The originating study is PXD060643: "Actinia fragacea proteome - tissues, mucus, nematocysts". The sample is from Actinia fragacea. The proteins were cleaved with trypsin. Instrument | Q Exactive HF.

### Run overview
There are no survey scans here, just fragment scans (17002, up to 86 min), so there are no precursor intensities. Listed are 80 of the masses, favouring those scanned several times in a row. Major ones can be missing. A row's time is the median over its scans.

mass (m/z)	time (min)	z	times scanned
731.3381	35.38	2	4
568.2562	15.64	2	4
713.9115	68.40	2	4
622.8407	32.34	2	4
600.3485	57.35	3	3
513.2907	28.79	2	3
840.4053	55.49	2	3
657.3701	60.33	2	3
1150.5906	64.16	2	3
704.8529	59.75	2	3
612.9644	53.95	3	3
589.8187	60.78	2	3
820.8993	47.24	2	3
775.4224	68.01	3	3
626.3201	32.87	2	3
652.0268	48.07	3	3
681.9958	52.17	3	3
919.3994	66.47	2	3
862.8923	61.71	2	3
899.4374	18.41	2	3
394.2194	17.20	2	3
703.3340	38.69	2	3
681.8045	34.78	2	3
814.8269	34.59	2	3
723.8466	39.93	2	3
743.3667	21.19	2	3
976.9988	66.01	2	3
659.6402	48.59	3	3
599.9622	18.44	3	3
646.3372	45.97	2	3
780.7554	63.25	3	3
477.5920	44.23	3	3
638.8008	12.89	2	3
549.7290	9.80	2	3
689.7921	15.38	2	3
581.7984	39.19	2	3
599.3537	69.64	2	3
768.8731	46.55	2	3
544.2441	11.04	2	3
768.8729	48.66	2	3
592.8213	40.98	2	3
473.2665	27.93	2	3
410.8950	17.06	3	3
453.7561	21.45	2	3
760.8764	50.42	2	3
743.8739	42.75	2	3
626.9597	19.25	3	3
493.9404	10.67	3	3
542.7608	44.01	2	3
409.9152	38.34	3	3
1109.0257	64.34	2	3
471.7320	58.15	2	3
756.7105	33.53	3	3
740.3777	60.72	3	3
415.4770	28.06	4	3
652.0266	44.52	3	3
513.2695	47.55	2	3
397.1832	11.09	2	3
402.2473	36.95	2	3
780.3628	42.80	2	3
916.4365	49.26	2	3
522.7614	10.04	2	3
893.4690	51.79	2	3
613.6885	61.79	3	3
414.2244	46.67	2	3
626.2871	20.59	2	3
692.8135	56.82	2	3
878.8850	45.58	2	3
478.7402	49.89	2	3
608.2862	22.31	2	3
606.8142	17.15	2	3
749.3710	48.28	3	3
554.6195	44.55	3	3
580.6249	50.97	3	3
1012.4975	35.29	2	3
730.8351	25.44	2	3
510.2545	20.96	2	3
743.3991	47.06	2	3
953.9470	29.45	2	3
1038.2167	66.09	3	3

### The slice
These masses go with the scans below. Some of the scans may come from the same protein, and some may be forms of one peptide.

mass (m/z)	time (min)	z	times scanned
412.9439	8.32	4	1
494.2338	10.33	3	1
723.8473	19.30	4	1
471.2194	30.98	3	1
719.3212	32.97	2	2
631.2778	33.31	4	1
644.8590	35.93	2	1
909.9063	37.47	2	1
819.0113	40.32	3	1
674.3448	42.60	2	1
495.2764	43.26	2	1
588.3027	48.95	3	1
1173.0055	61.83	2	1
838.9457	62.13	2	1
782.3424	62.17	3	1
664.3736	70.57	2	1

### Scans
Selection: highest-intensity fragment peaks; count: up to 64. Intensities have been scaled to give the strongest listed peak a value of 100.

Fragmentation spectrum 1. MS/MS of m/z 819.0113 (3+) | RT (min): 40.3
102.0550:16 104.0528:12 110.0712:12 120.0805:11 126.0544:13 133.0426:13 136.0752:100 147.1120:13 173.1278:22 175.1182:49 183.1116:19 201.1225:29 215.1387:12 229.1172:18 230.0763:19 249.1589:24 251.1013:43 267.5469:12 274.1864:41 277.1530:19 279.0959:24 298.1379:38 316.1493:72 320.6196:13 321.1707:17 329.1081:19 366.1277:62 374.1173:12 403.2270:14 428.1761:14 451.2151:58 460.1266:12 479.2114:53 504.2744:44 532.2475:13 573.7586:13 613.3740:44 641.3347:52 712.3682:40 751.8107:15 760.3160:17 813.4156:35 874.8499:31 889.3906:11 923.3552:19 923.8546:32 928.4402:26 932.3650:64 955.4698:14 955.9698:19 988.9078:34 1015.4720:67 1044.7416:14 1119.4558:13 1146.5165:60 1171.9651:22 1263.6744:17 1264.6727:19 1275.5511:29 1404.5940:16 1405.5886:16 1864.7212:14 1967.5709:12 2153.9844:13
Best candidate: no reliable match

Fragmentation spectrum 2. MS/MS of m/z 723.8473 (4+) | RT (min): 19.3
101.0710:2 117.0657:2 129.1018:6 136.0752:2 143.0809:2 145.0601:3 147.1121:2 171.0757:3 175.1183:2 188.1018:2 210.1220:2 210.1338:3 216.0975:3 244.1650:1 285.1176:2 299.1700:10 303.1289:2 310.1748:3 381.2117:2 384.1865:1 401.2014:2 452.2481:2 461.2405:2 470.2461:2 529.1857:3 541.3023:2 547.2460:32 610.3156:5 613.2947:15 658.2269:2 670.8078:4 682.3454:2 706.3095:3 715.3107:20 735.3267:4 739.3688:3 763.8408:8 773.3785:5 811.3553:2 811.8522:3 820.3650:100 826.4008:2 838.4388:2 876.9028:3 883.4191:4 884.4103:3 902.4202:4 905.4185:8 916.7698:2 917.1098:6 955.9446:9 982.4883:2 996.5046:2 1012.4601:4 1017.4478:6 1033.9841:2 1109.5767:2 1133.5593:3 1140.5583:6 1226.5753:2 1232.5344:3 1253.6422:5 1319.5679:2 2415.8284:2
Best candidate: RFIENTN(+0.98)VGGC(+57.02)FNELKM(+15.99)LEYGEVR, unlikely; alternatively RFIEN(+0.98)TNVGGC(+57.02)FNELKM(+15.99)LEYGEVR, unlikely
From: Phosphodiesterase (LOC116306638, A0A6P8IYJ5, Actinia tenebrosa), if the peptide is right
Assignments under the best match: Y immonium (136.0752), y1 (175.1183), y6-NH3 (735.3267), b14-H2O++ (811.3553), b14-NH3++ (811.8522), b14++ (820.3650), b15++ (876.9028), y14++ (902.4202), y8 (1012.4601), y9 (1140.5583), b11-NH3 (1232.5344), y10 (1253.6422)

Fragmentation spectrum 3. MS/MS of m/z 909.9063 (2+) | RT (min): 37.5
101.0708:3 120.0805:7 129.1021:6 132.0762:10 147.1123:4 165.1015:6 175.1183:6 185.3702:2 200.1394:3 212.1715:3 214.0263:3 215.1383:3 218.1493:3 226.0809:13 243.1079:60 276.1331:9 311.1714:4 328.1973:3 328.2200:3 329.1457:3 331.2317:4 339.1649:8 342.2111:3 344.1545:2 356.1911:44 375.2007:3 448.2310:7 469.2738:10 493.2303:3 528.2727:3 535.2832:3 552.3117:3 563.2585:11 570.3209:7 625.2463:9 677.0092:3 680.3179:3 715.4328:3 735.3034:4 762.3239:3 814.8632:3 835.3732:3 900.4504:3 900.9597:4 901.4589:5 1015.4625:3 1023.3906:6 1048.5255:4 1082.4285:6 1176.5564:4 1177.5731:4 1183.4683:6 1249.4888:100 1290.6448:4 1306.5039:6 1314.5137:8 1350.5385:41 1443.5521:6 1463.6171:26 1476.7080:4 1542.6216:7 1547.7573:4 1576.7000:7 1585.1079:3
Best candidate: NQLLTPEC(+57.02)QGDDC(+57.02)IR, confident
From: Uncharacterized protein LOC116306111 (LOC116306111, A0A6P8IXB3, Actinia tenebrosa)
Assignments: Q immonium (101.0708), y1 (175.1183), internal LT (215.1383), b2-NH3 (226.0809), b2 (243.1079), a3 (328.1973), internal LLT (328.2200), b3-NH3 (339.1649), b3 (356.1911), y3 (448.2310), b4 (469.2738), b5-H2O (552.3117), y4 (563.2585), b5 (570.3209), y10++ (625.2463), y6 (735.3034), y8 (1023.3906), y10 (1249.4888), y11 (1350.5385), y12 (1463.6171), y13 (1576.7000)

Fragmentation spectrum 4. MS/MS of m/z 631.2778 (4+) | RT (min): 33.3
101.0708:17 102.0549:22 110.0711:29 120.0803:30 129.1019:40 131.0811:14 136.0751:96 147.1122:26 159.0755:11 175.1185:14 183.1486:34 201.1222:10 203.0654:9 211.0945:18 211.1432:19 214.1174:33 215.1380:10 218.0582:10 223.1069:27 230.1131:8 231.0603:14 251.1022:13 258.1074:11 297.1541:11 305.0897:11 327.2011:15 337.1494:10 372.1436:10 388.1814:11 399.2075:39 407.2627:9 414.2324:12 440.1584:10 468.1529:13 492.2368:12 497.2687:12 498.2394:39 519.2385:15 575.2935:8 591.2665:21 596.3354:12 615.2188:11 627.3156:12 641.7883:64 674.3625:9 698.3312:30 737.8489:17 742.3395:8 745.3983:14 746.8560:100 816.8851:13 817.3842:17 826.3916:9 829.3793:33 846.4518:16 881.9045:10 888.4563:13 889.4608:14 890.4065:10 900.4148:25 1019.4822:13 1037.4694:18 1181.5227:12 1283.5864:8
Best candidate: YSGC(+57.02)FQEGTPLTGSHASDLDHSR, confident
From: Ankyrin-3-like (LOC116290152, A0A6P8H994, Actinia tenebrosa)
Assignments: Q immonium (101.0708), E immonium (102.0549), H immonium (110.0711), F immonium (120.0803), internal GT-CO (131.0811), Y immonium (136.0751), internal GT (159.0755), y1 (175.1185), internal PL-CO (183.1486), internal SD (203.0654), internal PL (211.1432), internal LT (215.1380), internal GC(+57.02) (218.0582), a2 (223.1069), internal QE-CO (230.1131), b2 (251.1022), internal QE (258.1074), internal SGC(+57.02) (305.0897), y3 (399.2075), a4 (440.1584), b4 (468.1529), y14+++ (498.2394), y9++ (519.2385), y11++ (591.2665), b5 (615.2188), y5 (627.3156), y12++ (641.7883), y13++ (698.3312), y14-H2O++ (737.8489), y6 (742.3395), y14++ (746.8560), y16-H2O++ (816.8851), y16-NH3++ (817.3842), y7 (829.3793), y17-NH3++ (881.9045), y17++ (890.4065), y8 (900.4148), y9 (1037.4694), y11 (1181.5227)

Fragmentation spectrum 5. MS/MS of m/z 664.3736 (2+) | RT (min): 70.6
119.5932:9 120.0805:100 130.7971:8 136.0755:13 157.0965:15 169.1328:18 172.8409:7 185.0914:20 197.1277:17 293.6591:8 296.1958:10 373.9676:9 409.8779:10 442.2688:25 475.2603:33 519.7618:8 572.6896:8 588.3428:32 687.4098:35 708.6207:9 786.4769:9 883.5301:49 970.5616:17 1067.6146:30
Best candidate: (+42.01)-AFPSPVVIGATAR, confident
From: palmitoyl-protein hydrolase (LOC116296198, A0A6P8HUF7, Actinia tenebrosa)
Assignments: F immonium (120.0805), internal PS-CO (157.0965), internal PV-CO (169.1328), internal PS (185.0914), internal PV (197.1277), internal PVV (296.1958), y9++ (442.2688), y5 (475.2603), y6 (588.3428), y7 (687.4098), y8 (786.4769), y9 (883.5301), y10 (970.5616), y11 (1067.6146)

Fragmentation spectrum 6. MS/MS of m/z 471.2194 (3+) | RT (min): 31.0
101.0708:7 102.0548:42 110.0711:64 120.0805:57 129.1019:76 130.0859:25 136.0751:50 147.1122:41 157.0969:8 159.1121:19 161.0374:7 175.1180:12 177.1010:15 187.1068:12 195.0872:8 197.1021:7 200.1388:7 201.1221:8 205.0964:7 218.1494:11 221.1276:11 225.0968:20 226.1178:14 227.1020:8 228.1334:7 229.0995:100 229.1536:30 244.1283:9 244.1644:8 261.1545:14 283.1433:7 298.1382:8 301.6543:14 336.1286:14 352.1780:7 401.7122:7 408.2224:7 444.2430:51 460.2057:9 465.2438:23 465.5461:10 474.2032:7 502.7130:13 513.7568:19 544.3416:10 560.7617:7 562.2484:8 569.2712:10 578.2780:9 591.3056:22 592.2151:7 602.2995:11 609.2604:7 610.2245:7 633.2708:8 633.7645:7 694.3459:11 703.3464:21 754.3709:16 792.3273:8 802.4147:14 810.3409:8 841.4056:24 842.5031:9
Best candidate: C(+39.99)LESHVTHGFNK, likely
From: ZP domain-containing protein-like (LOC116301743, A0A6P8IJU4, Actinia tenebrosa), if the peptide is right
Assignments: E immonium (102.0548), H immonium (110.0711), F immonium (120.0805), y1-H2O (129.1019), y1-NH3 (130.0859), y1 (147.1122), internal GF-CO (177.1010), internal HG (195.0872), internal SH-CO (197.1021), internal VT (201.1221), internal GF (205.0964), internal SH (225.0968), a2 (229.0995), y2-NH3 (244.1283), y2 (261.1545), y5++ (301.6543), y6++ (352.1780), y7++ (401.7122), y3 (408.2224), y4 (465.2438), precursor-NH3+++ (465.5461), b8++ (474.2032), b9++ (502.7130), y9++ (513.7568), y10-H2O++ (569.2712), y10++ (578.2780), b5-H2O (592.2151), y5 (602.2995), b5 (610.2245), b11++ (633.2708), y6 (703.3464), b7-H2O (792.3273), y7 (802.4147), b7 (810.3409)

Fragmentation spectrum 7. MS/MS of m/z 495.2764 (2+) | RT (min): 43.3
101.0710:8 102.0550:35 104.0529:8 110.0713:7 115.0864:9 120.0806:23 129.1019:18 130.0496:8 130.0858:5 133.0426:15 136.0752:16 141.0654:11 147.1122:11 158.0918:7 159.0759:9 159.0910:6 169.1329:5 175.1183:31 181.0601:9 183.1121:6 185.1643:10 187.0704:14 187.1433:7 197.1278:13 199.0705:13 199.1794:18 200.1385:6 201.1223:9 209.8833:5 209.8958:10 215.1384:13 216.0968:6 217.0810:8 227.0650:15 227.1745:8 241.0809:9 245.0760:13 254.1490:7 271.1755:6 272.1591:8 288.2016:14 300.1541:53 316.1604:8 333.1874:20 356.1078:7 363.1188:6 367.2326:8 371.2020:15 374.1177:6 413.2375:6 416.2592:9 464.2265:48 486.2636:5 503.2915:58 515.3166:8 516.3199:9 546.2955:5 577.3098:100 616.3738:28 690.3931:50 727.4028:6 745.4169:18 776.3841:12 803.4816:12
Best candidate: ADLIIMGTR, confident
From: Uncharacterized protein LOC116296726 isoform X1 (LOC116296726, A0A6P8HZ07, Actinia tenebrosa)
Assignments: M immonium (104.0529), y1-NH3 (158.0918), a2 (159.0759), y1 (175.1183), b2 (187.0704), a3 (272.1591), b3 (300.1541), y3-NH3 (316.1604), y3 (333.1874), b4 (413.2375), y4 (464.2265), precursor-H2O++ (486.2636), y5 (577.3098), y6 (690.3931), y7 (803.4816)

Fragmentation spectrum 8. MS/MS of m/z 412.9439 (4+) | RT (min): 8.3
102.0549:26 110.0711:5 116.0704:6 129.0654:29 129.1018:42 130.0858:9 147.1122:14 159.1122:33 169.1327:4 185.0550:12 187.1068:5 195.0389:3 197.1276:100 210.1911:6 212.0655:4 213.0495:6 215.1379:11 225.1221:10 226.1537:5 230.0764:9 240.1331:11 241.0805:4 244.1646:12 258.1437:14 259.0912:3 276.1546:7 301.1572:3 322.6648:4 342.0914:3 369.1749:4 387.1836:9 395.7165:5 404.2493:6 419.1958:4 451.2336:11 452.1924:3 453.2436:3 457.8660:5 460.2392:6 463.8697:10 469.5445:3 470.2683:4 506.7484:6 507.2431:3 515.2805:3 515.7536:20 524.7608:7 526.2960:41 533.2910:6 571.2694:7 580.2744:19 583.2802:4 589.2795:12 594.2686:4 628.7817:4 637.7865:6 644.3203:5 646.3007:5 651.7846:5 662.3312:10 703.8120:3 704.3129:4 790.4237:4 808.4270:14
Best candidate: no peptide assigned

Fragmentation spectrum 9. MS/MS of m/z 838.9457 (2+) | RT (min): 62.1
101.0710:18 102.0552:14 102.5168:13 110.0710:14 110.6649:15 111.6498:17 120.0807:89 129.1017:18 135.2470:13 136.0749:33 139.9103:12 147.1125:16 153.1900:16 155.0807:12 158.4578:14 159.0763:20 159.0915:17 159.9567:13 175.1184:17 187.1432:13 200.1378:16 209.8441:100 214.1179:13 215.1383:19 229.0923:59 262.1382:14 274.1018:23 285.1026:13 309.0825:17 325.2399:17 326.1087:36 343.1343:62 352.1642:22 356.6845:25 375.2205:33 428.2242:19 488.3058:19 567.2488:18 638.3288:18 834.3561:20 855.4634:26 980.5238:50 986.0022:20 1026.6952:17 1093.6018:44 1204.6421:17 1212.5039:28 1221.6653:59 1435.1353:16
Best candidate: NNNIQIDTLYIIDK, confident
From: Uncharacterized protein LOC116299945 isoform X1 (LOC116299945, A0A6P8I8Y7, Actinia tenebrosa)
Assignments: Q immonium (101.0710), y1-H2O (129.1017), Y immonium (136.0749), y1 (147.1125), b2 (229.0923), y2 (262.1382), b3-NH3 (326.1087), b3 (343.1343), y3 (375.2205), y4 (488.3058), b5-NH3 (567.2488), y8 (980.5238), y9 (1093.6018), y10-NH3 (1204.6421), y10 (1221.6653)

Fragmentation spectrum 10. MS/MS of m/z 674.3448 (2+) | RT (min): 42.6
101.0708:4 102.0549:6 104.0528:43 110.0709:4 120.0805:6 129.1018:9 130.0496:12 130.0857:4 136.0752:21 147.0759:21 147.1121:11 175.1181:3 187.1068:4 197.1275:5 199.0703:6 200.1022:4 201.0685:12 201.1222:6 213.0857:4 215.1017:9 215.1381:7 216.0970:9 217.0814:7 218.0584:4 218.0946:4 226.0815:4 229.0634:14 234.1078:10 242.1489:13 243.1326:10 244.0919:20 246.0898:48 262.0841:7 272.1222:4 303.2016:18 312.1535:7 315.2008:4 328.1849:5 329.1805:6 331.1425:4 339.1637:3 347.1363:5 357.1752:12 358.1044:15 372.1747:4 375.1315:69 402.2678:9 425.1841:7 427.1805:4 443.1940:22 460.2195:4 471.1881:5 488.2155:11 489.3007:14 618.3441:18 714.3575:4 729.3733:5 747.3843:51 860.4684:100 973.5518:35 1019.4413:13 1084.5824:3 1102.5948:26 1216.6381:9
Best candidate: MNEIIEESVGVK, confident
From: Alpha-adducin-like (LOC116291292, A0A6P8HNR1, Actinia tenebrosa)
Assignments: E immonium (102.0549), M immonium (104.0528), y1-H2O (129.1018), y1-NH3 (130.0857), y1 (147.1121), internal SV (187.1068), internal ES-H2O (199.0703), internal EI-CO (215.1381), internal NE-CO (216.0970), internal ES (217.0814), a2 (218.0946), internal NE-H2O (226.0815), b2-NH3 (229.0634), internal EI (243.1326), internal NE (244.0919), b2 (246.0898), y3 (303.2016), internal NEI-H2O (339.1637), a3 (347.1363), internal NEI (357.1752), b3-NH3 (358.1044), internal IEE (372.1747), b3 (375.1315), y4 (402.2678), a4 (460.2195), b4-NH3 (471.1881), b4 (488.2155), y5 (489.3007), y6 (618.3441), y7-H2O (729.3733), y7 (747.3843), y8 (860.4684), y9 (973.5518), y10-H2O (1084.5824), y10 (1102.5948), y11 (1216.6381)

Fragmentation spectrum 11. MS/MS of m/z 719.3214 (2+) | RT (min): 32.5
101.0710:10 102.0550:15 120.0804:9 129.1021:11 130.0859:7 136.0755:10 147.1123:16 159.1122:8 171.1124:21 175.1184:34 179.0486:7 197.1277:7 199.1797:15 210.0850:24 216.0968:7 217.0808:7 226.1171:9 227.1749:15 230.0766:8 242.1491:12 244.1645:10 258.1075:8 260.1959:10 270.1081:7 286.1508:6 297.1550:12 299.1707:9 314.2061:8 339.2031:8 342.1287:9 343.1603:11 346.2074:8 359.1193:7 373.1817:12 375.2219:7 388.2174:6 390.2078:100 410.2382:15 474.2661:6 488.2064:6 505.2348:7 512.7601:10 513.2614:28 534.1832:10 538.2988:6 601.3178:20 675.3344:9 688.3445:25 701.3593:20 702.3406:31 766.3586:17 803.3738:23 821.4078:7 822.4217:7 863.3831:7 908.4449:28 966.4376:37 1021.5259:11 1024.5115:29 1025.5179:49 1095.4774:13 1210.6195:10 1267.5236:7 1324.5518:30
Best candidate: IGGDEYDSPEDIK, confident
From: Sodium/calcium exchanger NCL1-like isoform X1 (LOC116296137, A0A6P8I4W2, Actinia tenebrosa)
Assignments: E immonium (102.0550), y1-H2O (129.1021), y1-NH3 (130.0859), Y immonium (136.0755), y1 (147.1123), b2 (171.1124), internal GGD (230.0766), y2 (260.1959), internal PED (342.1287), b4 (343.1603), internal GGDE (359.1193), y3 (375.2219), y5 (601.3178), y6 (688.3445), y7 (803.3738), y8 (966.4376), y9 (1095.4774), y11 (1267.5236), y12 (1324.5518)

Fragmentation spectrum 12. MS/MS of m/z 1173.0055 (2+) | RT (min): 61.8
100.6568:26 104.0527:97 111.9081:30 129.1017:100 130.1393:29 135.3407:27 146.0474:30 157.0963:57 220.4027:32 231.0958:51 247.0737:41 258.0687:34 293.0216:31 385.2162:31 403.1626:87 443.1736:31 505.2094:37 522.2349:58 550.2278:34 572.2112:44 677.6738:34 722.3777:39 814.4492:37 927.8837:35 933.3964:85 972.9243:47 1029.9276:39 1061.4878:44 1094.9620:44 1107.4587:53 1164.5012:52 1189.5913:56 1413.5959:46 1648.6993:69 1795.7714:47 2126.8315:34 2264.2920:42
Best candidate: GVMDFFNDDDKKPETDETEI, probable
From: Ankyrin-3-like (LOC116290152, A0A6P8H994, Actinia tenebrosa)
Assignments: M immonium (104.0527), a2 (129.1017), b2 (157.0963), internal ET (231.0958), internal MD (247.0737), b4 (403.1626), internal PETD (443.1736), a5 (522.2349), b5 (550.2278), internal PETDE (572.2112), b16++ (927.8837), y8 (933.3964), y9 (1061.4878), y18++ (1094.9620), b19++ (1107.4587), precursor-NH3++ (1164.5012), y10 (1189.5913), y14 (1648.6993), y15 (1795.7714)

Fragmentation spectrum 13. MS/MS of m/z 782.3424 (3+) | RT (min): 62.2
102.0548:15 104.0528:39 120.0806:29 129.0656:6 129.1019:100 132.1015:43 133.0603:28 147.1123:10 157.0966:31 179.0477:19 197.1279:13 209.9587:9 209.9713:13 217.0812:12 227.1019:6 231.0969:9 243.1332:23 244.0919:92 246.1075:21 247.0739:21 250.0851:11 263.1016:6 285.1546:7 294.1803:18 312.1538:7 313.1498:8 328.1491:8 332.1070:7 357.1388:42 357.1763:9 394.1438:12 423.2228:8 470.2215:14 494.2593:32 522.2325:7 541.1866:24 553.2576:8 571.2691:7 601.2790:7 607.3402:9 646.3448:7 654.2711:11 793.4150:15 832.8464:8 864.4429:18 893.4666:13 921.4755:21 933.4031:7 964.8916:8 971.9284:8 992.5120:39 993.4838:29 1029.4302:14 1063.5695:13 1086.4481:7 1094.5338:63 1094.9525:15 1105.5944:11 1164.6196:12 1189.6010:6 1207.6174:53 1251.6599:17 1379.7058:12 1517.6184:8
Same neutral mass as scan 12, in a different charge state and at about the same time. The peaks in common include that scan's b2, y8, y10 and y18++.
Best candidate: GVMDFFNDDDKKPETDETEI, probable
From: Ankyrin-3-like (LOC116290152, A0A6P8H994, Actinia tenebrosa)
Assignments: E immonium (102.0548), M immonium (104.0528), F immonium (120.0806), a2 (129.1019), y1 (132.1015), b2 (157.0966), y2-H2O (243.1332), internal PET (328.1491), internal MDF (394.1438), y8 (933.4031), y16++ (971.9284), y18-NH3++ (1086.4481), y18++ (1094.9525), y10 (1189.6010)

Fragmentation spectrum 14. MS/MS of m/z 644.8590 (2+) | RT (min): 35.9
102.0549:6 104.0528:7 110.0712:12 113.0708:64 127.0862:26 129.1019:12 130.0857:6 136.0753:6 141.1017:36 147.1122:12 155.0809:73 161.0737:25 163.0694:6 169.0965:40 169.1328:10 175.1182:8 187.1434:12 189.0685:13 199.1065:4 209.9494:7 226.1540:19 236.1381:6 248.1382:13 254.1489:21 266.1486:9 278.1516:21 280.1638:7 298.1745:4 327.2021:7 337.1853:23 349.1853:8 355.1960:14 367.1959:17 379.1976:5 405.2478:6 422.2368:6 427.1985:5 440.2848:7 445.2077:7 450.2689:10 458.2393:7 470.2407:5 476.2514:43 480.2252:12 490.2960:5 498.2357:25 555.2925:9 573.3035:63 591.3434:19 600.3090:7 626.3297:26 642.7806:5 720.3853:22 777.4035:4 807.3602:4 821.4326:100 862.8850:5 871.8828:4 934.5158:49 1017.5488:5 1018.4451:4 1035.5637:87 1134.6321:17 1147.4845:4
Best candidate: GPVTITETTITR, confident
From: Ankyrin-3-like (LOC116290152, A0A6P8H994, Actinia tenebrosa)
Assignments: E immonium (102.0549), a2 (127.0862), b2 (155.0809), y1 (175.1182), a3 (226.1540), b3-H2O (236.1381), b3 (254.1489), internal PVT-H2O (280.1638), internal PVT (298.1745), a4 (327.2021), b4-H2O (337.1853), b4 (355.1960), b5-H2O (450.2689), y4 (490.2960), y5 (591.3434), y6 (720.3853), y7 (821.4326), y8 (934.5158), y9-H2O (1017.5488), y9 (1035.5637), y10 (1134.6321)

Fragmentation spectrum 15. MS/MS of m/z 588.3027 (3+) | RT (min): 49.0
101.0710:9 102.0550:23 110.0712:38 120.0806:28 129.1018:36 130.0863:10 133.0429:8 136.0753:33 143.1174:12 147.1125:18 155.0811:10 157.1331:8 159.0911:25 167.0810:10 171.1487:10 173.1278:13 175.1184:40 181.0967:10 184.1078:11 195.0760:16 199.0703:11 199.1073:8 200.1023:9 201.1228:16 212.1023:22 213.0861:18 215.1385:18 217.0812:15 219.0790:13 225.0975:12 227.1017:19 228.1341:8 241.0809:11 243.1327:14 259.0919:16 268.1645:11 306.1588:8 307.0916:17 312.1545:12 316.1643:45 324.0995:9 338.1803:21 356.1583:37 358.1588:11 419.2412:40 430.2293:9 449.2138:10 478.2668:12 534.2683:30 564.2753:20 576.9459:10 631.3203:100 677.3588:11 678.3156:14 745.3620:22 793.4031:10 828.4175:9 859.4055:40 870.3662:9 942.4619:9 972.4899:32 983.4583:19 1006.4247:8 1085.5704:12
Best candidate: NPEISHILNNPDLMR, confident
From: Ubiquilin (LOC116300096, A0A6P8IDY6, Actinia tenebrosa)
Assignments: E immonium (102.0550), H immonium (110.0712), internal IS-CO (173.1278), y1 (175.1184), a2 (184.1078), b2-NH3 (195.0760), internal PE-CO (199.1073), internal IS (201.1228), b2 (212.1023), internal PD (213.0861), internal EI-CO (215.1385), internal SH (225.0975), internal PE (227.1017), internal LN (228.1341), internal EI (243.1327), y2 (306.1588), y5++ (316.1643), internal ISH (338.1803), y3 (419.2412), y4 (534.2683), internal PEISH (564.2753), y5 (631.3203), internal PEISHI (677.3588), b6 (678.3156), y6 (745.3620), y7 (859.4055), y8 (972.4899), y9 (1085.5704)

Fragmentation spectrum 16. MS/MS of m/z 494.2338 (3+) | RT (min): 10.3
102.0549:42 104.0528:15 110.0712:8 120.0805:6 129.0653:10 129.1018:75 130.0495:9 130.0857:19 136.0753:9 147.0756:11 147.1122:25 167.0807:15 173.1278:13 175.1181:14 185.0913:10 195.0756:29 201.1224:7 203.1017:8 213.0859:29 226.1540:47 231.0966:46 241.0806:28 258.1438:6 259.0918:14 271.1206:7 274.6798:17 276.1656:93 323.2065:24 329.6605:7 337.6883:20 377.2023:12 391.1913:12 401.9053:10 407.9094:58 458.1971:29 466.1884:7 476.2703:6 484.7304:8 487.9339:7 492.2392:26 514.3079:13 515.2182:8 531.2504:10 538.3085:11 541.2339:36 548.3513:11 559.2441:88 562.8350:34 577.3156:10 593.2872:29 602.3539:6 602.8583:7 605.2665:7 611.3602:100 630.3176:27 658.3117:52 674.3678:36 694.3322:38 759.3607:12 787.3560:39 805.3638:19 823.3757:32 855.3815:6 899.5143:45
Best candidate: RDGETVETTTDTR, confident
From: Ankyrin-3-like (LOC116290152, A0A6P8H994, Actinia tenebrosa)
Assignments: E immonium (102.0549), y1 (175.1181), b5-H2O++ (271.1206), y2 (276.1656), b6++ (329.6605), y3 (391.1913), b4 (458.1971), y4 (492.2392), a5 (531.2504), b5-H2O (541.2339), b5 (559.2441), y5 (593.2872), a6 (630.3176), b6 (658.3117), y6 (694.3322), a7 (759.3607), b7 (787.3560), y7-H2O (805.3638), y7 (823.3757)

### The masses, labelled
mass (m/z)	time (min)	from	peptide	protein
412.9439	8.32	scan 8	not assigned	-
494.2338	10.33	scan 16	RDGETVETTTDTR	Ankyrin-3-like (A0A6P8H994)
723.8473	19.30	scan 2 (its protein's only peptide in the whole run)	RFIENTN(+0.98)VGGC(+57.02)FNELKM(+15.99)LEYGEVR (only a guess)	Phosphodiesterase (A0A6P8IYJ5), if the peptide is right (rests on one peptide)
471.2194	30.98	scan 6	C(+39.99)LESHVTHGFNK (uncertain)	ZP domain-containing protein-like (A0A6P8IJU4), if the peptide is right
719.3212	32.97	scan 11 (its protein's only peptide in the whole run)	IGGDEYDSPEDIK	Sodium/calcium exchanger NCL1-like isoform X1 (A0A6P8I4W2) (rests on one peptide)
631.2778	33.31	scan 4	YSGC(+57.02)FQEGTPLTGSHASDLDHSR	Ankyrin-3-like (A0A6P8H994)
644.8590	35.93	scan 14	GPVTITETTITR	Ankyrin-3-like (A0A6P8H994)
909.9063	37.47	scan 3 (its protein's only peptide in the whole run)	NQLLTPEC(+57.02)QGDDC(+57.02)IR	Uncharacterized protein LOC116306111 (A0A6P8IXB3) (rests on one peptide)
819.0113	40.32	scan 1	not assigned	-
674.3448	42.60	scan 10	MNEIIEESVGVK	Alpha-adducin-like (A0A6P8HNR1)
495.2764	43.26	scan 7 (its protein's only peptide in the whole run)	ADLIIMGTR	Uncharacterized protein LOC116296726 isoform X1 (A0A6P8HZ07) (rests on one peptide)
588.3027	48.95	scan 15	NPEISHILNNPDLMR	Ubiquilin (A0A6P8IDY6)
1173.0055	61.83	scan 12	GVMDFFNDDDKKPETDETEI	Ankyrin-3-like (A0A6P8H994)
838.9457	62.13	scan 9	NNNIQIDTLYIIDK	Uncharacterized protein LOC116299945 isoform X1 (A0A6P8I8Y7)
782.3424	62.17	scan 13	GVMDFFNDDDKKPETDETEI	Ankyrin-3-like (A0A6P8H994)
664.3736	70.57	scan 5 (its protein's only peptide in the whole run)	(+42.01)-AFPSPVVIGATAR	palmitoyl-protein hydrolase (A0A6P8HUF7) (rests on one peptide)

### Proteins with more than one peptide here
- Scans 4, 12, 13, 14 and 16: 4 peptides of Ankyrin-3-like (LOC116290152, A0A6P8H994, Actinia tenebrosa). These scans cover residues 883-905, 1504-1515, 1574-1586 and 1608-1627 of its 1627 residues.